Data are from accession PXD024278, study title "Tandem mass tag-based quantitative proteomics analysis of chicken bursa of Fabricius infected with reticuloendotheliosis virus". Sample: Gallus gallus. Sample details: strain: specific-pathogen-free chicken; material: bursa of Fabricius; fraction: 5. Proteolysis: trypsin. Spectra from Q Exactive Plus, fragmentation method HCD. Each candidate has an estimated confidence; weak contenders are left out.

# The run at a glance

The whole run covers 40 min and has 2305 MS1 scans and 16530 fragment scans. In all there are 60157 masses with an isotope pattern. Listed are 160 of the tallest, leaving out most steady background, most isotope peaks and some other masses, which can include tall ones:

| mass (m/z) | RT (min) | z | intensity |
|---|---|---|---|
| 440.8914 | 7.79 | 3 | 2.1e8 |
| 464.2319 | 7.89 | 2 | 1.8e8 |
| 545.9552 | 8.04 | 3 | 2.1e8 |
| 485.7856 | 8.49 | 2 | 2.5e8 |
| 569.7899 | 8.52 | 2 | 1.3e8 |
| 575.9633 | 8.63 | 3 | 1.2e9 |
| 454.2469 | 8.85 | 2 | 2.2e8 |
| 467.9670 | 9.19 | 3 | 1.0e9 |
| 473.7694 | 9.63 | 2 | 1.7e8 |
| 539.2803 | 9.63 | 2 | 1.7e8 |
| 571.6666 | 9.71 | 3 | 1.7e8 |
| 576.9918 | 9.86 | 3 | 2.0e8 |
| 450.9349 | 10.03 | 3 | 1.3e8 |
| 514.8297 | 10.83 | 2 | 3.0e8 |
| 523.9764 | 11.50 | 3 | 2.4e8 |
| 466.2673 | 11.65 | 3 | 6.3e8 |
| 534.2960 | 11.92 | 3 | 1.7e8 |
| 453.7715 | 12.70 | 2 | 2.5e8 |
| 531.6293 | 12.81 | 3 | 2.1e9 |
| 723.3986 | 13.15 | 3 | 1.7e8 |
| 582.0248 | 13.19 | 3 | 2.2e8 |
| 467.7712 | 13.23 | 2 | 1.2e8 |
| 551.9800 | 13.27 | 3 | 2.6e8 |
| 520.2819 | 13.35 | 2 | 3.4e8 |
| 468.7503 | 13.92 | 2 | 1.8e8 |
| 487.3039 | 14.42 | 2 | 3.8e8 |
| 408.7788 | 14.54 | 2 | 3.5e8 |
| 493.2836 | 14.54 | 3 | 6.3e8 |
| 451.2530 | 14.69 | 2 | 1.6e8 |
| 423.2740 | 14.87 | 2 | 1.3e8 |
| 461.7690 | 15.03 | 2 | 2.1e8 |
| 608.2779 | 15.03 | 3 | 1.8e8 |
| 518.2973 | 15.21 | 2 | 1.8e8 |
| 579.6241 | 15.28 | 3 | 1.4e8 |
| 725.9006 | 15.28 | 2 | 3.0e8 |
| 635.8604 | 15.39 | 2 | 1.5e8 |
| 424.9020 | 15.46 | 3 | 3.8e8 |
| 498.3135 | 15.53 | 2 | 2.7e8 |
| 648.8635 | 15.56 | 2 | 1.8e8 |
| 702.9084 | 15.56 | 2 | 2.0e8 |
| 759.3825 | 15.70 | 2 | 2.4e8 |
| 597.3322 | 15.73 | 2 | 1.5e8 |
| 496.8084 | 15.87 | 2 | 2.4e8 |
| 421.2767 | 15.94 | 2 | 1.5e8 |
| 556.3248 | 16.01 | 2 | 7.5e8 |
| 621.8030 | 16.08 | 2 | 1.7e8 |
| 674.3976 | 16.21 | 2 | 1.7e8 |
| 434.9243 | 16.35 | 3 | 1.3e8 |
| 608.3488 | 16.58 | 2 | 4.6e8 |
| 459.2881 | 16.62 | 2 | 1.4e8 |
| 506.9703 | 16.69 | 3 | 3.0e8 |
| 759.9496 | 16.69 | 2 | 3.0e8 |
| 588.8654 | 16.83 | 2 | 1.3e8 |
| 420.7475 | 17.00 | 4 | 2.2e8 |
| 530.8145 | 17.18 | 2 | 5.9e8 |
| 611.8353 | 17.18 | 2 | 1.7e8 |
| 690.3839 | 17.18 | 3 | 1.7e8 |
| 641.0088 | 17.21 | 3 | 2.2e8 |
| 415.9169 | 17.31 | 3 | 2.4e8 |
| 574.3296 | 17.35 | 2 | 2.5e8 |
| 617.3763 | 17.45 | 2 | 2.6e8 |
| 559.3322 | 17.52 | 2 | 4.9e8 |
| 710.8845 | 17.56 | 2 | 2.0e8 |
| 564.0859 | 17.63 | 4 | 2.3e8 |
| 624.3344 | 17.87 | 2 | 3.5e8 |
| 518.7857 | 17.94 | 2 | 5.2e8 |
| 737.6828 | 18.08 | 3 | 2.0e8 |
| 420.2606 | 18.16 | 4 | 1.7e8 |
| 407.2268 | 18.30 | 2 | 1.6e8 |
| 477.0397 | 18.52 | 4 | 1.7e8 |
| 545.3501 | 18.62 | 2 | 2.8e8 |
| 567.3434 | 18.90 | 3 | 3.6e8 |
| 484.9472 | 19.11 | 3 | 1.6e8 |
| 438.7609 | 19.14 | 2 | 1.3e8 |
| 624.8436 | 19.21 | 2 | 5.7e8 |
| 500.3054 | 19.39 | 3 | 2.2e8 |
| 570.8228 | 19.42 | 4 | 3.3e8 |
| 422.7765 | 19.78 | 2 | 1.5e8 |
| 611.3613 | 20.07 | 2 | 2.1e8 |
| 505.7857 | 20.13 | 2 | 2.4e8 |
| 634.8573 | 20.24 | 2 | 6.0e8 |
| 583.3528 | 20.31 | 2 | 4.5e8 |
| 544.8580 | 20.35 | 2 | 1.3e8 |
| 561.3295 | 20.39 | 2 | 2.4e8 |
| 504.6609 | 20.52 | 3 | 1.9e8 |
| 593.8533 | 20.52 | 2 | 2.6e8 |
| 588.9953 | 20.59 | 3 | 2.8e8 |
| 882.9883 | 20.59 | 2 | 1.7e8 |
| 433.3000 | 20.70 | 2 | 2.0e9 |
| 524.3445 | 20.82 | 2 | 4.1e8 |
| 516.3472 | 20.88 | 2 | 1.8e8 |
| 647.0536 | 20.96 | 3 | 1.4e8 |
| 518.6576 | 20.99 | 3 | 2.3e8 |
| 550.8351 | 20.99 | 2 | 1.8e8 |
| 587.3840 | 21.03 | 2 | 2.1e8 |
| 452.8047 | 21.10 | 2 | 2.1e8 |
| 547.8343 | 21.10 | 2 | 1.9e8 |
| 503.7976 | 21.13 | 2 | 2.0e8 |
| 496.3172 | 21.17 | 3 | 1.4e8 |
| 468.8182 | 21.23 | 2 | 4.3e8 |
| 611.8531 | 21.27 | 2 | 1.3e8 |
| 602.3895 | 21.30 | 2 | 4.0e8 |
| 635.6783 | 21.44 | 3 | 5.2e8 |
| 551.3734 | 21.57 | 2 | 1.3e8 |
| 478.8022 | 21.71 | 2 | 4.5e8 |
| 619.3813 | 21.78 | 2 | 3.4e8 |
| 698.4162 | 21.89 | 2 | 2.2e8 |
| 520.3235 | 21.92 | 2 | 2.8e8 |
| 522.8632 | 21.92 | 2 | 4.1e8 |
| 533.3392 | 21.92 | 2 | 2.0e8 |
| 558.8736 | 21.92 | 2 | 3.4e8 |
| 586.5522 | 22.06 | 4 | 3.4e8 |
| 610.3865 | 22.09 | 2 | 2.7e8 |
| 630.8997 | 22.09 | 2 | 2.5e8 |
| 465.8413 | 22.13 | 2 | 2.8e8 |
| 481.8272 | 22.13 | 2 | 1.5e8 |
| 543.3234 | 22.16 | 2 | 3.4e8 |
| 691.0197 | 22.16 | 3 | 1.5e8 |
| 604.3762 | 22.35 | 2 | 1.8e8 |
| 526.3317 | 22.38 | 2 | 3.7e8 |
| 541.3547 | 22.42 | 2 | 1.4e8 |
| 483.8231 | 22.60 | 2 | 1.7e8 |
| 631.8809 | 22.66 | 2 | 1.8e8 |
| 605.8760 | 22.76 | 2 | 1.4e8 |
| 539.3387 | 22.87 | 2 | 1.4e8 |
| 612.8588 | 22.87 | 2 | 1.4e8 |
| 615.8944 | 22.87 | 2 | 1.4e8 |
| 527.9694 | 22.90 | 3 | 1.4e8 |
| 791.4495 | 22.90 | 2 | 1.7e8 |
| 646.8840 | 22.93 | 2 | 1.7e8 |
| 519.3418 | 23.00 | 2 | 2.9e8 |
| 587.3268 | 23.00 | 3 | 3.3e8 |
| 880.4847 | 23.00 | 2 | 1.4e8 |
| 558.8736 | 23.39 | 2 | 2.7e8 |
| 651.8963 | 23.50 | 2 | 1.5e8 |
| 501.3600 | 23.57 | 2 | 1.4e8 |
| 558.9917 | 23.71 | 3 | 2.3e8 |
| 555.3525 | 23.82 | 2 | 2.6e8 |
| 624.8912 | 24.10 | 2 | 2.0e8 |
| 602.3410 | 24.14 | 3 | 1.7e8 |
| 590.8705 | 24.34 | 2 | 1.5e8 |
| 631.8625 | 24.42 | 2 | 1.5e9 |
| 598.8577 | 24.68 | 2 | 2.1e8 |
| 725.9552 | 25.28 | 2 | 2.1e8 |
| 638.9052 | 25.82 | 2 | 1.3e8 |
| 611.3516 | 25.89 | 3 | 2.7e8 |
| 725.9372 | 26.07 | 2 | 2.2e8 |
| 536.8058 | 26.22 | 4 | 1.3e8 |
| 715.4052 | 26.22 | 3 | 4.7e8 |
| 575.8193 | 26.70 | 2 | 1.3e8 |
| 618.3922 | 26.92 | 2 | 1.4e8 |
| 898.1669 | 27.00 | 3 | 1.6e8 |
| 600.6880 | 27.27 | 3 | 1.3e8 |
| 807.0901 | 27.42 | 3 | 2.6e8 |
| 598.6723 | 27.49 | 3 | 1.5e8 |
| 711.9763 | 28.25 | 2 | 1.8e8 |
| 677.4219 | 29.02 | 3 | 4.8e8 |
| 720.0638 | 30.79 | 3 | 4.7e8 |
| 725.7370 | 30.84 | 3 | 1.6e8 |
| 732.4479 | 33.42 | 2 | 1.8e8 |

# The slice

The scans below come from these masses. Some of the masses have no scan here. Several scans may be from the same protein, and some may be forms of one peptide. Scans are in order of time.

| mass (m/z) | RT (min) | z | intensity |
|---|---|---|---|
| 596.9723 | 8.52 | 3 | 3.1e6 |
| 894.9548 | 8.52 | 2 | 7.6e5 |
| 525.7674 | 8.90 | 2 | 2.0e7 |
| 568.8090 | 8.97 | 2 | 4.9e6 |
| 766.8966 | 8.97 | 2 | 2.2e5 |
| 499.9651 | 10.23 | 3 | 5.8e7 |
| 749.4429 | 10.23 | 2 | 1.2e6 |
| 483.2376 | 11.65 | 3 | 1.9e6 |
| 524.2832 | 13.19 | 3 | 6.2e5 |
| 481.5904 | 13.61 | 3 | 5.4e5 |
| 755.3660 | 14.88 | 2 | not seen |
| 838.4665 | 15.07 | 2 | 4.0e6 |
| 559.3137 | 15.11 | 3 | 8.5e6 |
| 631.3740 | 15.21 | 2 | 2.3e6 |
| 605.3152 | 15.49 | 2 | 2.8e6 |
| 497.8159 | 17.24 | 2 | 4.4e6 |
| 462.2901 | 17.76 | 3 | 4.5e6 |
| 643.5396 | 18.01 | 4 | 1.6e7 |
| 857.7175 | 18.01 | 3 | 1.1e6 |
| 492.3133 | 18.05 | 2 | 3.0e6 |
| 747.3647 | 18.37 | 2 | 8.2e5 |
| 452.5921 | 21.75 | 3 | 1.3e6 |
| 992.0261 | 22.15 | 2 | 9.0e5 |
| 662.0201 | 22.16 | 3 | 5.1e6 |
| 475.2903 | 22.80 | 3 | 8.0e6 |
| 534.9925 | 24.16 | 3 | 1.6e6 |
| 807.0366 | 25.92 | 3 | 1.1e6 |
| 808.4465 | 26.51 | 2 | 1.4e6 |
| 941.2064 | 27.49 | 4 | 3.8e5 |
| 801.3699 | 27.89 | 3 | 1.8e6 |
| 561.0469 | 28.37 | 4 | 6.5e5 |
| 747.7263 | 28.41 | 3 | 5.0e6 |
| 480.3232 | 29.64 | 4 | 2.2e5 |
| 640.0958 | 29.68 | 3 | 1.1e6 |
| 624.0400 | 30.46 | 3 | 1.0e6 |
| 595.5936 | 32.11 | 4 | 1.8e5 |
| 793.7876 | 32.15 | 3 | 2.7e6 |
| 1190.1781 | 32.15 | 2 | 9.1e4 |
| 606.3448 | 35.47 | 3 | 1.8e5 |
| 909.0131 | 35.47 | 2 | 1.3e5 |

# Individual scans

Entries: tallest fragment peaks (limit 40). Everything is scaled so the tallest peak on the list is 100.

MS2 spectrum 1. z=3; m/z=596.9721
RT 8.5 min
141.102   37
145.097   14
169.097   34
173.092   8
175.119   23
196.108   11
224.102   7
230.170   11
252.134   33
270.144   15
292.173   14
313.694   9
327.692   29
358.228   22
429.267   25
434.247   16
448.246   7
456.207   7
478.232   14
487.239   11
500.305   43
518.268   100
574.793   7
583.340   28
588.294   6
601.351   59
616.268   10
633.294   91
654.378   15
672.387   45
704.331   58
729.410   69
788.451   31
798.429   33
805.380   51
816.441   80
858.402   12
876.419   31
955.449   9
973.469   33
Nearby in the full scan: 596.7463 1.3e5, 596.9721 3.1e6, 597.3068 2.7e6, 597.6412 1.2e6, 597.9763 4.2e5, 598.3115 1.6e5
Best candidate: [TMT6plex]-QAATAGSPATAN[Deamidated]GSAQR, probability 0.99
From: SHC-transforming protein 1 (SHC1, A0A1D5NYP8)
Identified fragments: y(5) (518.268); y(6) (633.294); b(7) (816.441); b(6) (729.410); b(4) (601.351); y(7) (704.331); y(8) (805.380); b(5) (672.387); b(3) (500.305); int PA-CO (141.102); int PA (169.097); int PAT-H2O (252.134); b(7)-H2O (798.429); y(10) (973.469); a(7) (788.451); y(9) (876.419); b(4)-H2O (583.340); b(2) (429.267); y(1) (175.119); b(1) (358.228); b(5)-H2O (654.378); int PAT (270.144); y(10)-H2O²⁺ (478.232); int AT-CO (145.097); y(9)-H2O (858.402); cleaved tag (230.170); y(10)²⁺ (487.239); y(6)-NH3 (616.268); int AT (173.092); int PATAN[Deamidated] (456.207)

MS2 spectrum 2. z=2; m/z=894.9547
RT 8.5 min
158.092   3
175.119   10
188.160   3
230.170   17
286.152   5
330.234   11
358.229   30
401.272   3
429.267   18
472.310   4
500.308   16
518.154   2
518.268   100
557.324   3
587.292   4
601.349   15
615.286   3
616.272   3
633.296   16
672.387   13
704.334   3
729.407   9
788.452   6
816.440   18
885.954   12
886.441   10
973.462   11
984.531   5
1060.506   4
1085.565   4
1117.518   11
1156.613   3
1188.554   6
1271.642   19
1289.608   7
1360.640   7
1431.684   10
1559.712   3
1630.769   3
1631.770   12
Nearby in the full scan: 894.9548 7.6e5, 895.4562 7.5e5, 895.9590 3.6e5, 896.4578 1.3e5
The same neutral mass as scan 1, at another charge and at about the same time. Shared peaks include that scan's b(5), b(6), b(7), y(1), y(5), y(6), y(7) and y(10).
Best candidate: [TMT6plex]-QAATAGSPATAN[Deamidated]GSAQR, probability 0.99
From: SHC-transforming protein 1 (SHC1, A0A1D5NYP8)
Identified fragments: y(5) (518.268); b(1) (358.229); b(12) (1271.642); b(7) (816.440); b(2) (429.267); cleaved tag (230.170); b(3) (500.308); y(6) (633.296); b(4) (601.349); b(5) (672.387); parent-H2O²⁺ (885.954); y(12) (1117.518); a(1) (330.234); y(10) (973.462); parent-NH3²⁺ (886.441); y(1) (175.119); y(16) (1431.684); b(6) (729.407); y(14) (1289.608); y(15) (1360.640); y(13) (1188.554); y(2)-NH3 (286.152); b(9) (984.531); y(11) (1060.506); a(3) (472.310); b(10) (1085.565); y(6)-H2O (615.286); b(11) (1156.613); a(2) (401.272); y(6)-NH3 (616.272); y(7) (704.334); y(1)-NH3 (158.092)

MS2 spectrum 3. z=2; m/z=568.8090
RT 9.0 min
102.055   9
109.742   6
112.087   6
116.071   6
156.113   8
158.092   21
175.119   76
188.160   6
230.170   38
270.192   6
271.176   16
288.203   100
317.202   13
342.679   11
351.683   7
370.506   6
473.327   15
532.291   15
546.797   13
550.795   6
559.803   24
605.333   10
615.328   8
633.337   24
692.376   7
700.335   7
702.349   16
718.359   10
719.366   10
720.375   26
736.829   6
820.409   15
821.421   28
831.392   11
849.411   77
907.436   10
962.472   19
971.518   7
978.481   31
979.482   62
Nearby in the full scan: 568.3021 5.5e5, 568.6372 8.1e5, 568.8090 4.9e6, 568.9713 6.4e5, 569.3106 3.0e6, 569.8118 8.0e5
Best candidate: [TMT6plex]-STNTSELR, probability 0.99
From: Transcription factor RelB homolog (RELB, P51509)
Identified fragments: y(2) (288.203); b(6) (849.411); y(1) (175.119); cleaved tag (230.170); a(6) (821.421); b(5) (720.375); parent-H2O²⁺ (559.803); b(4) (633.337); y(1)-NH3 (158.092); y(2)-NH3 (271.176); b(5)-H2O (702.349); b(3) (532.291); y(7) (820.409); b(1) (317.202); b(6)-H2O (831.392); y(6) (719.366); y(5) (605.333); Imm-E (102.055); b(4)-H2O (615.328); a(5) (692.376); Imm-R-NH3 (112.087); y(2)-H2O (270.192)

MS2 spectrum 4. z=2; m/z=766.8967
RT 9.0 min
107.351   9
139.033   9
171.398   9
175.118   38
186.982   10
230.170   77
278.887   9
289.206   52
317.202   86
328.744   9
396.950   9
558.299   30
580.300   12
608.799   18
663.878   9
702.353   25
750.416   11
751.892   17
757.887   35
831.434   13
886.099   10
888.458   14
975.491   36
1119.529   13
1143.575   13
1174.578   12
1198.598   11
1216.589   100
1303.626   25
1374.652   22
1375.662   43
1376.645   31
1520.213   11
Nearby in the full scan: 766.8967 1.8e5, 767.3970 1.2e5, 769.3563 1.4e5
Best candidate: [TMT6plex]-SPGSSSVGSPASQR, probability 0.99
From: LIM domain kinase 1 (LIMK1, Q8QFP8)
Identified fragments: y(13) (1216.589); b(1) (317.202); cleaved tag (230.170); a(1) (289.206); y(1) (175.118); b(9) (975.491); parent-H2O²⁺ (757.887); b(4) (558.299); y(7) (702.353); y(13)²⁺ (608.799); b(8) (888.458); y(12) (1119.529); b(11) (1143.575); b(7) (831.434); y(13)-H2O (1198.598)

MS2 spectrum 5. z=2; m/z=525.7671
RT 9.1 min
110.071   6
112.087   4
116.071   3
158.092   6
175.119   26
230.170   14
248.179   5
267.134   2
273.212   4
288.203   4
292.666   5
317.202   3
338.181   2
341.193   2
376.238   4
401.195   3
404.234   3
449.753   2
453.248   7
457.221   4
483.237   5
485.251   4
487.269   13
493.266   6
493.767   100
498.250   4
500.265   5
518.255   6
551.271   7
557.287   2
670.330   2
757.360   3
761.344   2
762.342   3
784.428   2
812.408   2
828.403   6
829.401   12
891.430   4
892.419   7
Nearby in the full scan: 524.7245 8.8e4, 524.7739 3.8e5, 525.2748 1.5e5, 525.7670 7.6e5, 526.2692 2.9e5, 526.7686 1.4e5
Best candidate: [TMT6plex]-SSM[Oxidation]PPMR, probability 0.95
From: Vimentin (VIM, P09654)
Identified fragments: parent-CH4SO²⁺ (493.767); y(1) (175.119); cleaved tag (230.170); b(3)-CH4SO (487.269); b(3) (551.271); y(1)-NH3 (158.092); y(4)-NH3 (483.237); y(4) (500.265); a(2) (376.238); Imm-R-NH3 (112.087); b(2) (404.234); b(1) (317.202); y(6)-CH4SO (670.330)

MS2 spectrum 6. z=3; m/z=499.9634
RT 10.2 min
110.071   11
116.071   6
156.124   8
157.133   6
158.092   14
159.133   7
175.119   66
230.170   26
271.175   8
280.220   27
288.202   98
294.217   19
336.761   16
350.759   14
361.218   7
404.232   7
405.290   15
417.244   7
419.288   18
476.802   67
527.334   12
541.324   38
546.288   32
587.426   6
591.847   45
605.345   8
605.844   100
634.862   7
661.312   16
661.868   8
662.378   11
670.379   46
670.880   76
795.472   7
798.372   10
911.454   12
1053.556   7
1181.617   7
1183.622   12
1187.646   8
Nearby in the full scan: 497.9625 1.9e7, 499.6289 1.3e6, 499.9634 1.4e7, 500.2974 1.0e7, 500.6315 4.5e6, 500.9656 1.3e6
Best candidate: [TMT6plex]-K[TMT6plex]LHDEEIR, probability 0.99
From: Vimentin (VIM, P09654)
Identified fragments: b(6)²⁺ (605.844); y(2) (288.202); b(4)²⁺ (476.802); y(1) (175.119); b(5)²⁺ (541.324); y(4) (546.288); cleaved tag (230.170); b(1)²⁺ (294.217); b(3)²⁺ (419.288); y(5) (661.312); b(2)²⁺ (350.759); y(1)-NH3 (158.092); y(7) (911.454); Imm-H (110.071); y(6) (798.372); y(2)-NH3 (271.175); y(3) (417.244); b(1) (587.426)

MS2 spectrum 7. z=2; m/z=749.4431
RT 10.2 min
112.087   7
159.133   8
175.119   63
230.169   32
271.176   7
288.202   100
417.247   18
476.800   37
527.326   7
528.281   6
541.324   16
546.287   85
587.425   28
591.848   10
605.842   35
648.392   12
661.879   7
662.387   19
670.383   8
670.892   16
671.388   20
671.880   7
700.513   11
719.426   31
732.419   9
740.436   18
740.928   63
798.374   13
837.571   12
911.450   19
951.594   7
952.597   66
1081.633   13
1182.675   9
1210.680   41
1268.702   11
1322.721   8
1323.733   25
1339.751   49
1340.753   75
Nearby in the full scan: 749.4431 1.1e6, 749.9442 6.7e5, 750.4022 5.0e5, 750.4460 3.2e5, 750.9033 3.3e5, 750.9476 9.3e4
Same neutral mass as scan 6, at another charge and at about the same time. Recurring here: that scan's b(5)²⁺, b(6)²⁺, y(1), y(2), y(3), y(4), y(6) and y(7).
Best candidate: [TMT6plex]-K[TMT6plex]LHDEEIR, probability 0.99
From: Vimentin (VIM, P09654)
Identified fragments: y(2) (288.202); y(4) (546.287); b(4) (952.597); parent-NH3²⁺ (740.928); y(1) (175.119); b(6) (1210.680); b(4)²⁺ (476.800); b(6)²⁺ (605.842); cleaved tag (230.169); b(1) (587.425); y(7) (911.450); b(7)²⁺ (662.387); parent-H2O²⁺ (740.436); y(3) (417.247); b(5)²⁺ (541.324); b(5) (1081.633); y(6) (798.374); b(3) (837.571); b(2) (700.513); y(2)-NH3 (271.176); Imm-R-NH3 (112.087); y(4)-H2O (528.281)

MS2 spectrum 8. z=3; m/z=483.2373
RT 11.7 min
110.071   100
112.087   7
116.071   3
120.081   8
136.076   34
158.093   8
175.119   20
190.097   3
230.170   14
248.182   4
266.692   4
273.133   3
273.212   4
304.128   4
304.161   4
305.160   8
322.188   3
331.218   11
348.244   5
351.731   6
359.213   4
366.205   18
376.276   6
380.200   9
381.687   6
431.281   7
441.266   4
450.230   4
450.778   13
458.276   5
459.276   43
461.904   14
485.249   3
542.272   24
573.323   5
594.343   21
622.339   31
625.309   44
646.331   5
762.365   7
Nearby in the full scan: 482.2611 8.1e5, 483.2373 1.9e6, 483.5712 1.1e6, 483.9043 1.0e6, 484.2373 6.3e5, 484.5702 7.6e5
Best candidate: [TMT6plex]-TQYHM[Oxidation]GYFR, probability 0.99
From: Histone PARylation factor 1 (HPF1, A0A8V0Y6A5)
Identified fragments: Imm-H (110.071); y(5)-CH4SO (625.309); b(2) (459.276); Imm-Y (136.076); b(3) (622.339); y(4) (542.272); a(3) (594.343); y(1) (175.119); parent-CH4SO³⁺ (461.904); cleaved tag (230.170); b(1) (331.218); b(4)²⁺ (380.200); y(2)-NH3 (305.160); y(1)-NH3 (158.093); Imm-F (120.081); y(6)-CH4SO (762.365); Imm-R-NH3 (112.087); a(2) (431.281); b(2)-H2O (441.266); y(2) (322.188); y(3) (485.249)

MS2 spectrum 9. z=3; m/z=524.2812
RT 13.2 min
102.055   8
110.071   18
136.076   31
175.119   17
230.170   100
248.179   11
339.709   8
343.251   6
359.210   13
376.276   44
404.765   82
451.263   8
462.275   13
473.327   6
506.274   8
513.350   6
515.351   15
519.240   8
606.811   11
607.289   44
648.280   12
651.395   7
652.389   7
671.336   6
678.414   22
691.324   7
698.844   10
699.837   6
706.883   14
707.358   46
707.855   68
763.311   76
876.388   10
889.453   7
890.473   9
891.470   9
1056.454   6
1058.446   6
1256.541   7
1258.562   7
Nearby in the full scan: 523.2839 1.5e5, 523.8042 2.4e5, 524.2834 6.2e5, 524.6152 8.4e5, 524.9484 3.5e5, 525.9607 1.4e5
Best candidate: [TMT6plex]-EC[Carbamidomethyl]EDIYRK[TMT6plex], probability 0.99
From: Fibrinogen beta chain (FGB, Q02020)
Identified fragments: cleaved tag (230.170); y(4)²⁺ (404.765); b(4) (763.311); y(1) (376.276); Imm-Y (136.076); y(3)-NH3 (678.414); y(2)-NH3 (515.351); y(5)²⁺ (462.275); b(1) (359.210); b(3) (648.280); y(7)²⁺ (606.811); b(5) (876.388); b(2) (519.240); y(3)-NH3²⁺ (339.709); Imm-E (102.055)

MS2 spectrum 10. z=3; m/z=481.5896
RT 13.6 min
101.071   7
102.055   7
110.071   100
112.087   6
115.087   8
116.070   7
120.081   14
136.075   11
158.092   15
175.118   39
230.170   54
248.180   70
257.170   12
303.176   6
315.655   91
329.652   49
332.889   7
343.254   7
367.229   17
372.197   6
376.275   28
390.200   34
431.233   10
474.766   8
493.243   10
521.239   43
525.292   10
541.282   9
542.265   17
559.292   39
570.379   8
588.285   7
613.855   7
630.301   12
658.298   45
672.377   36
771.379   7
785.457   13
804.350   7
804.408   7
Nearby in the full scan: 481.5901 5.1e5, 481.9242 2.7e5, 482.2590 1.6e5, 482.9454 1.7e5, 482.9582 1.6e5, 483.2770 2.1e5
Best candidate: [TMT6plex]-C[Carbamidomethyl]MHLIQQGAR, probability 0.99
From: O-phosphoseryl-tRNA(Sec) selenium transferase (SEPSECS, A0A8V0Y855)
Identified fragments: Imm-H (110.071); cleaved tag (230.170); b(3)²⁺ (329.652); b(3) (658.298); b(2) (521.239); y(5) (559.292); y(1) (175.118); y(6) (672.377); b(1) (390.200); y(5)-NH3 (542.265); y(1)-NH3 (158.092); y(7) (785.457); a(3) (630.301); a(2) (493.243); y(4) (431.233); b(4) (771.379); Imm-Q (101.071); y(3) (303.176); Imm-R-NH3 (112.087)

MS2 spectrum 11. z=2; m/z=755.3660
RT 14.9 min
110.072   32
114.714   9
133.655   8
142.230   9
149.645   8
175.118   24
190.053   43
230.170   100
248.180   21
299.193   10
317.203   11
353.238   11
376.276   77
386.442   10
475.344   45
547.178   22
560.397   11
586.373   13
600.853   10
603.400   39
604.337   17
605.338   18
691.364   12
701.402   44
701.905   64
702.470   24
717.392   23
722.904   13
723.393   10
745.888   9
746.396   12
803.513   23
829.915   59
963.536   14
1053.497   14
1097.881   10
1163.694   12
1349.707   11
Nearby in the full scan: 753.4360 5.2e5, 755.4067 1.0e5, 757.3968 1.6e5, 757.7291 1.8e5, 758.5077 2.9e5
Best candidate: [Acetyl]-M[Oxidation]DNQC[Carbamidomethyl]TVQVK[TMT6plex], probability 0.99
From: MLLT1 super elongation complex subunit (MLLT1, A0A8V1AJC4)
Identified fragments: cleaved tag (230.170); y(1) (376.276); y(2) (475.344); b(1) (190.053); y(3) (603.400); y(4) (702.470); y(5) (803.513); b(4) (547.178); y(6) (963.536); y(3)-NH3 (586.373)

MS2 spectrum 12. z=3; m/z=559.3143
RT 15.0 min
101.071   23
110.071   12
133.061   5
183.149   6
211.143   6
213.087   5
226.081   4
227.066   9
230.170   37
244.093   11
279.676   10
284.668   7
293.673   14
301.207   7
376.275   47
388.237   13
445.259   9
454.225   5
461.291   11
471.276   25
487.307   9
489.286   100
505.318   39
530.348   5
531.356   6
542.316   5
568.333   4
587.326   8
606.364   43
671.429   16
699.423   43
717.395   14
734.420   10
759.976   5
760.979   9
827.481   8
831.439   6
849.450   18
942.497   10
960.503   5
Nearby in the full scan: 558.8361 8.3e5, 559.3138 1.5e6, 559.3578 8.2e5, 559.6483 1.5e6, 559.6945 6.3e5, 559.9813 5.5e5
Best candidate: [TMT6plex]-ASTPLQDQTEK[TMT6plex], probability 0.99
From: Double-stranded RNA-binding protein Staufen homolog 2 (STAU2, A0A8V0XED3)
Identified fragments: b(3) (489.286); y(1) (376.275); y(3) (606.364); b(5) (699.423); y(2) (505.318); cleaved tag (230.170); b(3)-H2O (471.276); Imm-Q (101.071); y(5) (849.450); a(5) (671.429); y(4)-NH3 (717.395); b(2) (388.237); int QD (244.093); a(3) (461.291); y(4) (734.420); y(2)-H2O (487.307); b(6) (827.481); b(1) (301.207); int PL-CO (183.149); y(5)-H2O (831.439); int PL (211.143); int PLQD (454.225); b(4)-H2O (568.333)

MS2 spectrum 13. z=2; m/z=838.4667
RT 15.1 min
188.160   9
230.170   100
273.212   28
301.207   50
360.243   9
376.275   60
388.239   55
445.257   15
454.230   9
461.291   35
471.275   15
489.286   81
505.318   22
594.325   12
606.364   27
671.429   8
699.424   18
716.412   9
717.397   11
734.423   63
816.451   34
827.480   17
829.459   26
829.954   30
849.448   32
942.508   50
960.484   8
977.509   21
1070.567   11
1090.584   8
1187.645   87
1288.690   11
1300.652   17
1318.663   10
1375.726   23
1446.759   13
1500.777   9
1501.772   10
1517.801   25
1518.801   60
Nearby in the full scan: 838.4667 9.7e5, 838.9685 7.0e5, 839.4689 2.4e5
The same neutral mass as scan 12, at another charge and at about the same time. The peaks in common include that scan's b(3), b(5), b(6), y(1), y(2), y(3), y(4) and y(5).
Best candidate: [TMT6plex]-ASTPLQDQTEK[TMT6plex], probability 0.99
From: Double-stranded RNA-binding protein Staufen homolog 2 (STAU2, A0A8V0XED3)
Identified fragments: cleaved tag (230.170); y(8) (1187.645); b(3) (489.286); y(4) (734.423); y(1) (376.275); b(2) (388.239); b(1) (301.207); b(7) (942.508); a(3) (461.291); y(5) (849.448); parent-NH3²⁺ (829.954); a(1) (273.212); y(3) (606.364); parent-H2O²⁺ (829.459); y(10) (1375.726); y(2) (505.318); y(6) (977.509); b(5) (699.424); b(6) (827.480); b(10) (1300.652); b(3)-H2O (471.275); y(8)²⁺ (594.325); y(4)-NH3 (717.397); b(8) (1070.567); y(9) (1288.690); y(4)-H2O (716.412); a(2) (360.243); int PLQD (454.230); y(6)-NH3 (960.484); a(5) (671.429); y(7) (1090.584)

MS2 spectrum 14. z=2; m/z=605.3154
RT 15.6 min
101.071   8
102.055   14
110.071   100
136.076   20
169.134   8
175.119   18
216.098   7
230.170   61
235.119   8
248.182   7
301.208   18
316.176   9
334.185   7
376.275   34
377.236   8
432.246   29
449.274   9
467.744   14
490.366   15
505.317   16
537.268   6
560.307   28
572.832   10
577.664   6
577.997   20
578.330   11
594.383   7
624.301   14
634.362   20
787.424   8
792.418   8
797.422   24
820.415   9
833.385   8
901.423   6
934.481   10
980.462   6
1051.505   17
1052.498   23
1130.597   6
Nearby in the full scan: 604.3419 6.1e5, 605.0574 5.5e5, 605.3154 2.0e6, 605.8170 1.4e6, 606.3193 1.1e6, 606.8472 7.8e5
Best candidate: [TMT6plex]-FC[Carbamidomethyl]SPVSQR, probability 0.90
From: ATP-dependent RNA helicase DHX29 (DHX29, A0A8V0YU49)
Identified fragments: cleaved tag (230.170); y(1) (175.119); b(3) (624.301); b(5) (820.415); Imm-Q (101.071); y(7) (833.385); b(1) (377.236); b(2) (537.268)
Likely also present: [TMT6plex]-AMQM[Oxidation]EEALHPVHYEEK[TMT6plex]/4 at m/z 604.81, with y(1) (376.275); b(2) (432.246); y(2) (505.317); b(3) (560.307); y(3) (634.362); y(4) (797.422); y(5) (934.481); y(7) (1130.597)

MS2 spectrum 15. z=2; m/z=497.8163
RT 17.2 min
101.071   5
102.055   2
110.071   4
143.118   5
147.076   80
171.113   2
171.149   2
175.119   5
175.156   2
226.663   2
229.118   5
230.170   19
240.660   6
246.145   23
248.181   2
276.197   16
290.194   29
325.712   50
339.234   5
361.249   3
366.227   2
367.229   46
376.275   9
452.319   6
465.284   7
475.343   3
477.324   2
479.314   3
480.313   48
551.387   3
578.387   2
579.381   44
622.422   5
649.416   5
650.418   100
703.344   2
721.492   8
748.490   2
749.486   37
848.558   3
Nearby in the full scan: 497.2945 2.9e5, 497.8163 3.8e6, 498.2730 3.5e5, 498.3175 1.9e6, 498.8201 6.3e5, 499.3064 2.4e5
Best candidate: [TMT6plex]-HIVAVVQ, probability 0.99
From: DDB1- and CUL4-associated factor 13 (DCAF13, Q5ZLK1)
Identified fragments: b(4) (650.418); y(1) (147.076); b(4)²⁺ (325.712); b(2) (480.313); b(1) (367.229); b(3) (579.381); b(5) (749.486); y(2) (246.145); cleaved tag (230.170); a(5) (721.492); a(2) (452.319); a(1) (339.234); a(4) (622.422); int VA-CO (143.118); Imm-Q (101.071); y(2)-NH3 (229.118); Imm-H (110.071); b(6) (848.558); a(3) (551.387); int VA (171.113)

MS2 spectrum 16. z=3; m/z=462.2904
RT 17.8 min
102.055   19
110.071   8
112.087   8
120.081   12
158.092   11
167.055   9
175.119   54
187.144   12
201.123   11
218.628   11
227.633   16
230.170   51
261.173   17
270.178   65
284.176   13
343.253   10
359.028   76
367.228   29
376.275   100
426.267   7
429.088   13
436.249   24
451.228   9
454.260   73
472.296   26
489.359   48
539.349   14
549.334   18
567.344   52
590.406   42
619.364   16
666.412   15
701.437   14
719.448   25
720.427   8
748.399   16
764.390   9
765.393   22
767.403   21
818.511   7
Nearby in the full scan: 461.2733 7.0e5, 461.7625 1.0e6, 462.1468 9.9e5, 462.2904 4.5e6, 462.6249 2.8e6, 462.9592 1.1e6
Best candidate: [TMT6plex]-HSIVETLK[TMT6plex], probability 0.99
From: ATP-dependent RNA helicase DHX29 (DHX29, A0A8V0YU49)
Identified fragments: y(1) (376.275); b(2) (454.260); b(3) (567.344); cleaved tag (230.170); y(2) (489.359); y(3) (590.406); b(1) (367.228); y(4) (719.448); b(2)-H2O (436.249); Imm-E (102.055); b(3)-H2O (549.334); b(2)²⁺ (227.633); b(4) (666.412); a(3) (539.349); y(4)-H2O (701.437); b(3)²⁺ (284.176); b(2)-H2O²⁺ (218.628); int SI (201.123); Imm-H (110.071); a(2) (426.267); y(5) (818.511)

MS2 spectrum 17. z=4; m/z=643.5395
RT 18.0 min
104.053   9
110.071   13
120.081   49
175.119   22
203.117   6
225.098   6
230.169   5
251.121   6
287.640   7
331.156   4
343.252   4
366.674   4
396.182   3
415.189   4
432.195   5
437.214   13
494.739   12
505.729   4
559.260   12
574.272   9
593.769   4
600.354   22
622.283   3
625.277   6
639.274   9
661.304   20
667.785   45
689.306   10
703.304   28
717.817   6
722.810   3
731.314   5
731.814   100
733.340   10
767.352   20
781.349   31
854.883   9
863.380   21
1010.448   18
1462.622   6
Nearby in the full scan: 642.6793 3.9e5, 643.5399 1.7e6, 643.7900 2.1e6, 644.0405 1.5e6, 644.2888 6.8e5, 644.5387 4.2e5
Best candidate: [TMT6plex]-REC[Carbamidomethyl]PSEEC[Carbamidomethyl]GAGVFMASHFDR, probability 0.99
From: Ubiquitin-ribosomal protein eS31 fusion protein (RPS27A, P79781)
Identified fragments: b(11)²⁺ (731.814); Imm-F (120.081); b(9)²⁺ (667.785); b(12)²⁺ (781.349); b(10)²⁺ (703.304); y(1) (175.119); y(7) (863.380); y(5) (661.304); y(8) (1010.448); Imm-H (110.071); y(3) (437.214); b(6)²⁺ (494.739); b(7)²⁺ (559.260); y(4) (574.272); Imm-M (104.053); b(8)²⁺ (639.274); b(13)²⁺ (854.883); y(4)²⁺ (287.640); b(11) (1462.622); int SH (225.098); y(7)²⁺ (432.195); cleaved tag (230.169); y(5)²⁺ (331.156); y(8)²⁺ (505.729); y(6)²⁺ (366.674); b(11)-H2O²⁺ (722.810)

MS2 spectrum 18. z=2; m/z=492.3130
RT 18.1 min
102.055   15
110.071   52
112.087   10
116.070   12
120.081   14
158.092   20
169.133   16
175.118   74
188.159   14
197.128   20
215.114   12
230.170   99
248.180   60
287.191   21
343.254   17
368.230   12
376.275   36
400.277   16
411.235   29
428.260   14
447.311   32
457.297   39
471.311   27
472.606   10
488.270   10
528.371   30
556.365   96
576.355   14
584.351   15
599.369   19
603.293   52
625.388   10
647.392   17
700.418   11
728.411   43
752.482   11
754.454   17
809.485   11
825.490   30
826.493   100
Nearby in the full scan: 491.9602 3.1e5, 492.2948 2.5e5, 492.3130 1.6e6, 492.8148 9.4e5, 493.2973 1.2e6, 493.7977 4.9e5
Best candidate: [TMT6plex]-GLGVPVGR, probability 0.90
From: Transcription factor RelB homolog (RELB, P51509)
Identified fragments: cleaved tag (230.170); b(4) (556.365); y(1) (175.118); b(3) (457.297); a(4) (528.371); y(4)-NH3 (411.235); b(1) (287.191); y(1)-NH3 (158.092); b(2) (400.277); y(6) (584.351); y(4) (428.260); y(2)-NH3 (215.114); b(6) (752.482); Imm-R-NH3 (112.087)

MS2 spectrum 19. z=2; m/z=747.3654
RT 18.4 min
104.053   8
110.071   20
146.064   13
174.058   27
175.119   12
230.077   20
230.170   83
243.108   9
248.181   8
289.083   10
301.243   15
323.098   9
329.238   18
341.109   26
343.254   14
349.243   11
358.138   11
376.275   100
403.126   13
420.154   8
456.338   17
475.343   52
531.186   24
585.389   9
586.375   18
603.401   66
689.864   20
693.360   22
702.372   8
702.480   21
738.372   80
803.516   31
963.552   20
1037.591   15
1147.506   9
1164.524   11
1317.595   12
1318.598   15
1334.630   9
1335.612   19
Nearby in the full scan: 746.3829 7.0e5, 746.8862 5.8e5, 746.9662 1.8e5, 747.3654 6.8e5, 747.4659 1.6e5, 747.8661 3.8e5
Against scan 11, this peptide measures about 16.00 Da lighter. Shared peaks include that scan's y(1), y(2), y(3), y(5) and y(6). Moved by the same mass: that scan's b(1) to 174.058, b(4) to 531.186.
Best candidate: [Acetyl]-MDNQC[Carbamidomethyl]TVQVK[TMT6plex], probability 0.99
From: MLLT1 super elongation complex subunit (MLLT1, A0A8V1AJC4)
Identified fragments: y(1) (376.275); cleaved tag (230.170); y(3) (603.401); y(2) (475.343); y(5) (803.516); b(1) (174.058); b(4) (531.186); y(6) (963.552); int DN (230.077); y(3)-NH3 (586.375); b(3) (403.126); a(1) (146.064); b(2) (289.083); y(3)-H2O (585.389); int NQ (243.108); Imm-M (104.053)

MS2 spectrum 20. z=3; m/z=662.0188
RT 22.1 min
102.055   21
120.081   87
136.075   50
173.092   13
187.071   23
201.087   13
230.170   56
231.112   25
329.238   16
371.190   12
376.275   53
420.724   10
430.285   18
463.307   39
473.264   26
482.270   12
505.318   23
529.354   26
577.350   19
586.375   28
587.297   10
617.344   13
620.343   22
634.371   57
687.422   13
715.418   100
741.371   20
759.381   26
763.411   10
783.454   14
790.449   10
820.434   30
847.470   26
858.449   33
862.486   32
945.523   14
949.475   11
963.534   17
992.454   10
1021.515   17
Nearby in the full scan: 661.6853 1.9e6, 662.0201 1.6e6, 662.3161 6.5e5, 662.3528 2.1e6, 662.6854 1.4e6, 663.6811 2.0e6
Best candidate: [TMT6plex]-VTVGEFTAEGEGNSK[TMT6plex] at M+1, probability 0.99
From: Double-stranded RNA-binding protein Staufen homolog 2 (STAU2, A0A8V0XED3)
Identified fragments: b(5) (715.418); Imm-F (120.081); y(4) (634.371); cleaved tag (230.170); y(1) (376.275); y(2) (463.307); b(6) (862.486); y(6) (820.434); b(4) (586.375); b(3) (529.354); int GE (187.071); Imm-E (102.055); y(3) (577.350); b(2) (430.285); b(7) (963.534); b(1) (329.238); b(7)-H2O (945.523); y(4)-NH3 (617.344); int AE (201.087); int TA (173.092); a(5) (687.422); y(7) (949.475); y(5) (763.411)

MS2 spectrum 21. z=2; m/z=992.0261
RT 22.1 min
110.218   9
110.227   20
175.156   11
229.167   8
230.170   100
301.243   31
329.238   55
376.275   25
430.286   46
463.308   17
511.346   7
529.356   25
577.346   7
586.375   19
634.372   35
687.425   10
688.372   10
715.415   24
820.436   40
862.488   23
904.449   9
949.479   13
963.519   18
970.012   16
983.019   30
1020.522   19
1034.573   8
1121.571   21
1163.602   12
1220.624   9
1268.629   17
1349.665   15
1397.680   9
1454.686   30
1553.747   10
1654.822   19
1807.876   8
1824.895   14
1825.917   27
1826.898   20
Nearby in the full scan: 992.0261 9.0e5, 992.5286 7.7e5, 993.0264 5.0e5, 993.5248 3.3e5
Best candidate: [TMT6plex]-VTVGEFTAEGEGNSK[TMT6plex], probability 0.99
From: Double-stranded RNA-binding protein Staufen homolog 2 (STAU2, A0A8V0XED3)
Identified fragments: cleaved tag (230.170); b(1) (329.238); b(2) (430.286); y(6) (820.436); y(4) (634.372); a(1) (301.243); y(12) (1454.686); parent-H2O²⁺ (983.019); b(3) (529.356); y(1) (376.275); b(5) (715.415); b(6) (862.488); y(9) (1121.571); b(4) (586.375); y(8) (1020.522); y(14) (1654.822); b(7) (963.519); y(10) (1268.629); y(2) (463.308); b(11) (1349.665); y(7) (949.479); b(9) (1163.602); y(13) (1553.747); a(5) (687.425); b(10) (1220.624); y(11) (1397.680); b(8) (1034.573); b(3)-H2O (511.346); y(3) (577.346)

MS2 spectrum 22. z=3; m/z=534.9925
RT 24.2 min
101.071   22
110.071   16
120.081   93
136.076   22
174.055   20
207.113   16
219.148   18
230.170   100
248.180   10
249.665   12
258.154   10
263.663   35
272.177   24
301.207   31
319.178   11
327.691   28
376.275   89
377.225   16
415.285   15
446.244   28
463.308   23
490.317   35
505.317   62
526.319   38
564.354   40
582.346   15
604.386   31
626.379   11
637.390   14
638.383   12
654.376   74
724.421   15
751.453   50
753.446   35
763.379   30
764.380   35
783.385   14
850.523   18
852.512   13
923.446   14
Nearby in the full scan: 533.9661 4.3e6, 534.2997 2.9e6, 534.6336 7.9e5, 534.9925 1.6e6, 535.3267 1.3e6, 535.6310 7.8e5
Best candidate: [TMT6plex]-APQQVVFVEK[TMT6plex], probability 0.99
From: Exocyst complex component 2 (EXOC2, F1P2A7)
Identified fragments: cleaved tag (230.170); Imm-F (120.081); y(1) (376.275); b(4) (654.376); y(2) (505.317); y(4) (751.453); b(3) (526.319); b(5) (753.446); y(3) (604.386); b(1) (301.207); Imm-Q (101.071); y(5) (850.523); b(6) (852.512); a(4) (626.379)

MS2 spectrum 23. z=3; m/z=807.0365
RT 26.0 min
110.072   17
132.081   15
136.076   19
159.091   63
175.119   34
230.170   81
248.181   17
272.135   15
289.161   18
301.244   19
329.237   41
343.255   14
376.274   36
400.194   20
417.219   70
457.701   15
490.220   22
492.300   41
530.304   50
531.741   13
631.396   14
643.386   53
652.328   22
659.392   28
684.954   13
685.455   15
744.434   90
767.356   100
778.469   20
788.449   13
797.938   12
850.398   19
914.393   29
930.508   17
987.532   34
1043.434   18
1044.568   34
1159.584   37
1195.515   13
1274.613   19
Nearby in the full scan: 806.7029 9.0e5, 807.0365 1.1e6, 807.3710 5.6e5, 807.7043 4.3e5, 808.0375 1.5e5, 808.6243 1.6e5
Best candidate: [TMT6plex]-VYC[Carbamidomethyl]DM[Oxidation]ETDN[Deamidated]GGWTLIQNR at M+1, probability 0.90
From: Fibrinogen beta chain (FGB, Q02020)
Identified fragments: b(4) (767.356); y(6) (744.434); cleaved tag (230.170); y(3) (417.219); Imm-W (159.091); y(5) (643.386); y(4) (530.304); b(1) (329.237); b(2) (492.300); y(10) (1159.584); y(8) (987.532); y(1) (175.119); y(9) (1044.568); b(5) (914.393); b(3) (652.328); y(3)-NH3 (400.194); y(11) (1274.613); b(5)-CH4SO (850.398); Imm-Y (136.076); a(1) (301.244); b(6) (1043.434); y(2) (289.161); y(7) (930.508); y(2)-NH3 (272.135); b(8)-CH4SO (1195.515)

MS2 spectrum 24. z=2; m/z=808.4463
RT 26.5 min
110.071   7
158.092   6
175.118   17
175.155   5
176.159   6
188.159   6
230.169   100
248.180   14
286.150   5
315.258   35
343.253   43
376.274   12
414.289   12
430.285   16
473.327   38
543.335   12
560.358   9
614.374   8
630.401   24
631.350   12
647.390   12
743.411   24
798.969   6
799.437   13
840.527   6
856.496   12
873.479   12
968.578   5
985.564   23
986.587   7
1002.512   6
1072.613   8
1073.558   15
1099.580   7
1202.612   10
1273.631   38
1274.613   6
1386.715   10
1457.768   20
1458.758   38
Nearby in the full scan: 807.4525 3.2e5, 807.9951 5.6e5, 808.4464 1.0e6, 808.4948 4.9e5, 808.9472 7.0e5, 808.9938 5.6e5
Best candidate: [TMT6plex]-IAEAEIENLTGAR, probability 0.99
From: Deubiquitinase OTUD6B (OTUD6B, Q5ZIP6)
Identified fragments: cleaved tag (230.169); b(1) (343.253); y(12) (1273.631); a(1) (315.258); b(5) (743.411); y(1) (175.118); y(10) (1073.558); parent-H2O²⁺ (799.437); b(2) (414.289); y(8) (873.479); b(6) (856.496); b(3) (543.335); y(6) (631.350); y(11) (1202.612); b(4) (614.374); b(8) (1099.580); y(1)-NH3 (158.092); y(9) (1002.512); y(3)-NH3 (286.150)

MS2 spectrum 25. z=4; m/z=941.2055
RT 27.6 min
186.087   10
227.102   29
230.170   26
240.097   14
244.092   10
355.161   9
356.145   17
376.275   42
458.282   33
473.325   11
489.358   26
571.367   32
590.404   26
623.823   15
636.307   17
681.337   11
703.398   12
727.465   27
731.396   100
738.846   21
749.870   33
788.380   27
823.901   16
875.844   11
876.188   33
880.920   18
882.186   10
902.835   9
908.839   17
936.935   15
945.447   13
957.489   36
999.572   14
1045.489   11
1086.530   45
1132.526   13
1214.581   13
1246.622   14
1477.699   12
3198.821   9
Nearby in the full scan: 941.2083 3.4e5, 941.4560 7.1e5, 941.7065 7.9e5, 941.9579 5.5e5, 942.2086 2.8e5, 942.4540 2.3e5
Best candidate: [TMT6plex]-IDIC[Carbamidomethyl]PEEQGNLSSSLENAVDDC[Carbamidomethyl]SGSQHTLK[TMT6plex], probability 0.99
From: Nuclear factor of activated T cells 3 (NFATC3, A0A1D5P8S9)
Identified fragments: b(4) (731.396); b(7) (1086.530); y(1) (376.275); b(6) (957.489); b(2) (458.282); b(3) (571.367); int PE (227.102); y(12)²⁺ (788.380); y(4) (727.465); cleaved tag (230.170); y(3) (590.404); y(2) (489.358); y(11)²⁺ (738.846); y(14)²⁺ (880.920); int PEE (356.145); y(13)²⁺ (823.901); y(9)²⁺ (623.823); parent-NH3⁴⁺ (936.935); y(9) (1246.622); y(7) (999.572); y(19)²⁺ (1132.526); b(8) (1214.581); y(15)²⁺ (945.447); a(4) (703.398); y(10)²⁺ (681.337); y(17)²⁺ (1045.489); int EN (244.092); int QG (186.087)

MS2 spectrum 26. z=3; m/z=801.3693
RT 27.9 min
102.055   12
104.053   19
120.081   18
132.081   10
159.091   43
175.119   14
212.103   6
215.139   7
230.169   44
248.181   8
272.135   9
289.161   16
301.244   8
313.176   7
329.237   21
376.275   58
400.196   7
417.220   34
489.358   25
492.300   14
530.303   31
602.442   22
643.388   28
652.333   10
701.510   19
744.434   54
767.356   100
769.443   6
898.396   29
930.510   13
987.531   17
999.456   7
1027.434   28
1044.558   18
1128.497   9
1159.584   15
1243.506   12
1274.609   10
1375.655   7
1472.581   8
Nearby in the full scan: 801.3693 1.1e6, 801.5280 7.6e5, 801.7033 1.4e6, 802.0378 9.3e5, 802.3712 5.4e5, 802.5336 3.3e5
Best candidate: [TMT6plex]-VYC[Carbamidomethyl]DMETDN[Deamidated]GGWTLIQNR, probability 0.99
From: Fibrinogen beta chain (FGB, Q02020)
Identified fragments: b(4) (767.356); y(6) (744.434); cleaved tag (230.169); Imm-W (159.091); y(3) (417.220); y(4) (530.303); b(5) (898.396); b(6) (1027.434); y(5) (643.388); b(1) (329.237); Imm-M (104.053); y(9) (1044.558); y(8) (987.531); y(2) (289.161); y(10) (1159.584); y(1) (175.119); b(2) (492.300); y(7) (930.510); Imm-E (102.055); b(8) (1243.506); b(3) (652.333); y(11) (1274.609); b(7) (1128.497); y(2)-NH3 (272.135); b(11) (1472.581); a(1) (301.244); y(12) (1375.655); y(3)-NH3 (400.196); int TL (215.139)

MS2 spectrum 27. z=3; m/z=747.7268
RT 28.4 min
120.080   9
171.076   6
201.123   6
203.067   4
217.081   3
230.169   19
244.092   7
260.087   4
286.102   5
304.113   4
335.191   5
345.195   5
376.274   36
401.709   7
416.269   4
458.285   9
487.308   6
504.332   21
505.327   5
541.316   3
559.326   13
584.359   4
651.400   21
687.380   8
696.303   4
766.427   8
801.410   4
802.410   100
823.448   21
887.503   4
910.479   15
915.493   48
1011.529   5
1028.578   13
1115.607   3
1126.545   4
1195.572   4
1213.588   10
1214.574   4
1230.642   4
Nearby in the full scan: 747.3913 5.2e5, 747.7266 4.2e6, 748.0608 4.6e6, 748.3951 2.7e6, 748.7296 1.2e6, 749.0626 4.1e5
Best candidate: [TMT6plex]-DLTQDIISDTSGDFQK[TMT6plex], probability 0.99
From: Annexin (Q6QAZ9)
Identified fragments: b(5) (802.410); b(6) (915.493); y(1) (376.274); y(2) (504.332); y(3) (651.400); y(5) (823.448); cleaved tag (230.169); y(6) (910.479); b(3) (559.326); b(7) (1028.578); y(9) (1213.588); Imm-F (120.080); b(4) (687.380); y(4) (766.427); int QD (244.092); y(2)-NH3 (487.308); int IS (201.123); b(1) (345.195); int SDT-H2O (286.102); y(7) (1011.529); a(6) (887.503); int SDT (304.113); y(8) (1126.545); int SD (203.067); b(9) (1230.642); y(9)-H2O (1195.572); int SGD (260.087); b(8) (1115.607); int DT (217.081); b(3)-H2O (541.316)

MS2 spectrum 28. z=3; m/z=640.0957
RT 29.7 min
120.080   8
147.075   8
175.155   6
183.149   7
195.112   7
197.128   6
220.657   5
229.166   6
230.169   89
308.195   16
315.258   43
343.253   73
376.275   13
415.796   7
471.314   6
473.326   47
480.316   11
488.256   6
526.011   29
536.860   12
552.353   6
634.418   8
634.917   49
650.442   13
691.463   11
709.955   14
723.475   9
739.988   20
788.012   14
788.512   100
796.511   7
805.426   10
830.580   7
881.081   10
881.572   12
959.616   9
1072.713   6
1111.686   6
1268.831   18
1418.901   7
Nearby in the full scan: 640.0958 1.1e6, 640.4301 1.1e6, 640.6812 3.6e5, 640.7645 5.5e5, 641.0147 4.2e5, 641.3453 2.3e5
Best candidate: [TMT6plex]-LPPLPVIEK[TMT6plex]PK[TMT6plex], probability 0.99
From: Double-stranded RNA-binding protein Staufen homolog 2 (STAU2, A0A8V0XED3)
Identified fragments: y(10)²⁺ (788.512); cleaved tag (230.169); b(1) (343.253); y(7)²⁺ (634.917); y(2) (473.326); a(1) (315.258); y(10)³⁺ (526.011); y(9)²⁺ (739.988); y(7) (1268.831); int PPL (308.195); b(4) (650.442); y(1) (376.275); y(5)²⁺ (536.860); y(4)²⁺ (480.316); y(8)²⁺ (691.463); y(4) (959.616); b(9)²⁺ (723.475); parent-NH3³⁺ (634.418); int PVIEK[TMT6plex] (796.511); y(3)²⁺ (415.796); int PP (195.112); y(3) (830.580); y(4)-H2O²⁺ (471.314); y(5) (1072.713); int PV (197.128)

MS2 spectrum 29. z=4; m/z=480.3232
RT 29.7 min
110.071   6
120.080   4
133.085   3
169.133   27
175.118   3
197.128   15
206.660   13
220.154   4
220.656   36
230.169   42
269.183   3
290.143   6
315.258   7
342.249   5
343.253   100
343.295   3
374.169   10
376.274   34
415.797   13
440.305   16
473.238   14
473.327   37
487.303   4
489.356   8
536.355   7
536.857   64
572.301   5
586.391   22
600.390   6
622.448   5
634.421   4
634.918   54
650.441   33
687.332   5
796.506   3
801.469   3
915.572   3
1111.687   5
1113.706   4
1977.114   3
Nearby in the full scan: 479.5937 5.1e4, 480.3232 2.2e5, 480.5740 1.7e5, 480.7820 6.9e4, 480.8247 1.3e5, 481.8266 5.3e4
The same neutral mass as scan 28, in a different charge state and at about the same time. The peaks in common include that scan's b(1), b(4), y(1), y(2), y(3)²⁺, y(5)²⁺ and y(7)²⁺.
Best candidate: [TMT6plex]-LPPLPVIEK[TMT6plex]PK[TMT6plex], probability 0.99
From: Double-stranded RNA-binding protein Staufen homolog 2 (STAU2, A0A8V0XED3)
Identified fragments: b(1) (343.253); y(5)²⁺ (536.857); y(7)²⁺ (634.918); cleaved tag (230.169); y(2) (473.327); y(1) (376.274); b(4) (650.441); int PV-CO (169.133); y(6)²⁺ (586.391); b(2) (440.305); int PV (197.128); y(3)²⁺ (415.797); a(1) (315.258); int IEK[TMT6plex] (600.390); a(4) (622.448); int EK[TMT6plex] (487.303); int PVIEK[TMT6plex] (796.506)

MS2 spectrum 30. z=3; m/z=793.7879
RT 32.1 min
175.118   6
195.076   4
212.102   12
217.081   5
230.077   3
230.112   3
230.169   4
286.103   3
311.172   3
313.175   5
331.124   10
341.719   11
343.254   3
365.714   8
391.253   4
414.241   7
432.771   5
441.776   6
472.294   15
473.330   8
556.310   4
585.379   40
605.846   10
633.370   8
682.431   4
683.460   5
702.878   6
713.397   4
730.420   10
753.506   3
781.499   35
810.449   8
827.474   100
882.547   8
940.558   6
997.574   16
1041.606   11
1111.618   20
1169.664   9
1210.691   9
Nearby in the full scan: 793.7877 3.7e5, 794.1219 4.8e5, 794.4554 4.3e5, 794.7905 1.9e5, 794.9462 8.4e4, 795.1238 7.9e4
Best candidate: [TMT6plex]-IELPVTDNVQTIPPPYVVR, probability 0.99
From: BRISC and BRCA1 A complex member 1 (BABAM1, A0A8V1AH74)
Identified fragments: y(7) (827.474); b(3) (585.379); b(5) (781.499); b(8) (1111.618); b(7) (997.574); b(2) (472.294); int QT-H2O (212.102); y(9) (1041.606); int TDN (331.124); y(6) (730.420); y(10) (1169.664); b(9) (1210.691); y(6)²⁺ (365.714); b(6) (882.547); y(5) (633.370); y(7)-NH3 (810.449); y(7)²⁺ (414.241); y(8) (940.558); y(1) (175.118); int TD (217.081); int PPYVV (556.310); y(6)-NH3 (713.397); b(4) (682.431); cleaved tag (230.169); a(5) (753.506); b(1) (343.254); int DN (230.077); int QT (230.112)

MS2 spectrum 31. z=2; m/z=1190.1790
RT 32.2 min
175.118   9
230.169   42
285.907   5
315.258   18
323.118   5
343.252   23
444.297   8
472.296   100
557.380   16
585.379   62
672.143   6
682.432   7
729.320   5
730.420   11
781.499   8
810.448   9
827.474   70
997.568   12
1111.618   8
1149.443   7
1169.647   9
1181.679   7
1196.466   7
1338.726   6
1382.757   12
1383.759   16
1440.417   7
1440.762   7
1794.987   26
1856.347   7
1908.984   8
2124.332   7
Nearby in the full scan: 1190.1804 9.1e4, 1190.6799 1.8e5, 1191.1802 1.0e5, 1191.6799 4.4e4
Same neutral mass as scan 30, at another charge and at about the same time. Recurring here: scan 30's b(4), b(5), b(7), b(8), y(1), y(6), y(7) and y(10).
Best candidate: [TMT6plex]-IELPVTDNVQTIPPPYVVR, probability 0.99
From: BRISC and BRCA1 A complex member 1 (BABAM1, A0A8V1AH74)
Identified fragments: b(2) (472.296); y(7) (827.474); b(3) (585.379); cleaved tag (230.169); y(16) (1794.987); b(1) (343.252); a(1) (315.258); y(12) iso1 (1383.759); a(3) (557.380); b(7) (997.568); y(12) (1382.757); y(6) (730.420); y(10) (1169.647); y(7)-NH3 (810.448); y(1) (175.118); b(8) (1111.618); b(5) (781.499); a(2) (444.297); b(4) (682.432); parent-NH3²⁺ (1181.679); b(10) (1338.726)

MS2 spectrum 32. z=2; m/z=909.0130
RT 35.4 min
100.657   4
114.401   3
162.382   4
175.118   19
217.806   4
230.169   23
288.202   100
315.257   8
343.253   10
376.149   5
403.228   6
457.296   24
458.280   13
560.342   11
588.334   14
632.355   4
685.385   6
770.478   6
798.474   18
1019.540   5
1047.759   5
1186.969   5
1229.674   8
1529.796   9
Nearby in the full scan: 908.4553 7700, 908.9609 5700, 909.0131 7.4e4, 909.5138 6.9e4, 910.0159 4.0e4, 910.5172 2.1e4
Best candidate: [TMT6plex]-INMPIPTFASLN[Deamidated]LR, probability 0.99
From: Vimentin (VIM, P09654)
Identified fragments: y(2) (288.202); b(2) (457.296); cleaved tag (230.169); y(1) (175.118); b(5) (798.474); b(3) (588.334); a(3) (560.342); b(1) (343.253); b(12) (1529.796); a(1) (315.257); y(11) (1229.674); b(4) (685.385); a(5) (770.478); y(3) (403.228); y(9) (1019.540)

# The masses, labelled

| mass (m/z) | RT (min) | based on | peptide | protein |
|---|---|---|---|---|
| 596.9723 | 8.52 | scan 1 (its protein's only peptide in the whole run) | [TMT6plex]-QAATAGSPATAN[Deamidated]GSAQR | SHC1 (rests on one peptide) |
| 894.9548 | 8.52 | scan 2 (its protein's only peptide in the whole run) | [TMT6plex]-QAATAGSPATAN[Deamidated]GSAQR | SHC1 (rests on one peptide) |
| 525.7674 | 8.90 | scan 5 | [TMT6plex]-SSM[Oxidation]PPMR | VIM |
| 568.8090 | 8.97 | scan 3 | [TMT6plex]-STNTSELR | RELB |
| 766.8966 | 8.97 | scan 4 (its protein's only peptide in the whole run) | [TMT6plex]-SPGSSSVGSPASQR | LIMK1 (rests on one peptide) |
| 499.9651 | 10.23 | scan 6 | [TMT6plex]-K[TMT6plex]LHDEEIR | VIM |
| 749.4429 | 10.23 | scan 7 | [TMT6plex]-K[TMT6plex]LHDEEIR | VIM |
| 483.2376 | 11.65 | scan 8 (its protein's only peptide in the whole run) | [TMT6plex]-TQYHM[Oxidation]GYFR | HPF1 (rests on one peptide) |
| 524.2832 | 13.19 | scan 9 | [TMT6plex]-EC[Carbamidomethyl]EDIYRK[TMT6plex] | FGB |
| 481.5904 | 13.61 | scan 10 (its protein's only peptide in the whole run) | [TMT6plex]-C[Carbamidomethyl]MHLIQQGAR | SEPSECS (rests on one peptide) |
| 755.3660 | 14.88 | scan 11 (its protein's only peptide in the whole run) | [Acetyl]-M[Oxidation]DNQC[Carbamidomethyl]TVQVK[TMT6plex] | MLLT1 (rests on one peptide) |
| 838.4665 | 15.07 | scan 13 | [TMT6plex]-ASTPLQDQTEK[TMT6plex] | STAU2 |
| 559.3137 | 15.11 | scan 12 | [TMT6plex]-ASTPLQDQTEK[TMT6plex] | STAU2 |
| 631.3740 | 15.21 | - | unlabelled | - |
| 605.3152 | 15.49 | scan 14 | [TMT6plex]-FC[Carbamidomethyl]SPVSQR | DHX29 |
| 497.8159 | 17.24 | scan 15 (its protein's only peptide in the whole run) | [TMT6plex]-HIVAVVQ | DCAF13 (rests on one peptide) |
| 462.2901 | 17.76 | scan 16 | [TMT6plex]-HSIVETLK[TMT6plex] | DHX29 |
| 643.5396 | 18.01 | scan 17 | [TMT6plex]-REC[Carbamidomethyl]PSEEC[Carbamidomethyl]GAGVFMASHFDR | RPS27A |
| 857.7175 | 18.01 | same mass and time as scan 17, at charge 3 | [TMT6plex]-REC[Carbamidomethyl]PSEEC[Carbamidomethyl]GAGVFMASHFDR | RPS27A |
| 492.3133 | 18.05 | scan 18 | [TMT6plex]-GLGVPVGR | RELB |
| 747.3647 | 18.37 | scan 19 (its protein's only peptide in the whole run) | [Acetyl]-MDNQC[Carbamidomethyl]TVQVK[TMT6plex] | MLLT1 (rests on one peptide) |
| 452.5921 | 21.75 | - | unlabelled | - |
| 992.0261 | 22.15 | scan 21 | [TMT6plex]-VTVGEFTAEGEGNSK[TMT6plex] | STAU2 |
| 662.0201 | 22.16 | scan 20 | [TMT6plex]-VTVGEFTAEGEGNSK[TMT6plex] at M+1 | STAU2 |
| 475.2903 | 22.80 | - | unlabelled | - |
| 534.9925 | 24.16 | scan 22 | [TMT6plex]-APQQVVFVEK[TMT6plex] | EXOC2 |
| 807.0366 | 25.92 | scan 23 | [TMT6plex]-VYC[Carbamidomethyl]DM[Oxidation]ETDN[Deamidated]GGWTLIQNR at M+1 | FGB |
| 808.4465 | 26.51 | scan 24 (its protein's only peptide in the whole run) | [TMT6plex]-IAEAEIENLTGAR | OTUD6B (rests on one peptide) |
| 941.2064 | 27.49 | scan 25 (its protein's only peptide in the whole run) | [TMT6plex]-IDIC[Carbamidomethyl]PEEQGNLSSSLENAVDDC[Carbamidomethyl]SGSQHTLK[TMT6plex] | NFATC3 (rests on one peptide) |
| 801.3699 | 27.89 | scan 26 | [TMT6plex]-VYC[Carbamidomethyl]DMETDN[Deamidated]GGWTLIQNR | FGB |
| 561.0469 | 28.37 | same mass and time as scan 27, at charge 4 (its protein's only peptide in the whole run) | [TMT6plex]-DLTQDIISDTSGDFQK[TMT6plex] | Annexin (Q6QAZ9) (rests on one peptide) |
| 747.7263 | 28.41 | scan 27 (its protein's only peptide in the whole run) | [TMT6plex]-DLTQDIISDTSGDFQK[TMT6plex] | Annexin (Q6QAZ9) (rests on one peptide) |
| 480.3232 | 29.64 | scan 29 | [TMT6plex]-LPPLPVIEK[TMT6plex]PK[TMT6plex] | STAU2 |
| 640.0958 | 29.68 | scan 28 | [TMT6plex]-LPPLPVIEK[TMT6plex]PK[TMT6plex] | STAU2 |
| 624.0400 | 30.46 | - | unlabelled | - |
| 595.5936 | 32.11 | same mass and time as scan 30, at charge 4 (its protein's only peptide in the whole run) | [TMT6plex]-IELPVTDNVQTIPPPYVVR | BABAM1 (rests on one peptide) |
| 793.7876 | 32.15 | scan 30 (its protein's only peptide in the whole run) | [TMT6plex]-IELPVTDNVQTIPPPYVVR | BABAM1 (rests on one peptide) |
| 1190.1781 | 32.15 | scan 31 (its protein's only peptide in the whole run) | [TMT6plex]-IELPVTDNVQTIPPPYVVR | BABAM1 (rests on one peptide) |
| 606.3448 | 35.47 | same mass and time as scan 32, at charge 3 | [TMT6plex]-INMPIPTFASLN[Deamidated]LR | VIM |
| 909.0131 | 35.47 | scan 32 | [TMT6plex]-INMPIPTFASLN[Deamidated]LR | VIM |

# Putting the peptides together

- Scans 3 and 18: 2 peptides of Transcription factor RelB homolog (RELB, P51509). These scans cover residues 123-130 and 310-317 of its 549 residues.
- Scans 5, 6, 7 and 32: 3 peptides of Vimentin (VIM, P09654). These scans cover residues 67-73, 230-237 and 405-418 of its 460 residues.
- Scans 9, 23 and 26: 2 peptides of Fibrinogen beta chain (FGB, Q02020). These scans cover residues 214-221 and 242-259 of its 463 residues.
- Scans 12, 13, 20, 21, 28 and 29: 3 peptides of Double-stranded RNA-binding protein Staufen homolog 2 (STAU2, A0A8V0XED3). These scans cover residues 269-283, 301-311 and 403-413 of its 634 residues.
- Scans 14 and 16: 2 peptides of ATP-dependent RNA helicase DHX29 (DHX29, A0A8V0YU49). These scans cover residues 196-203 and 581-588 of its 1372 residues.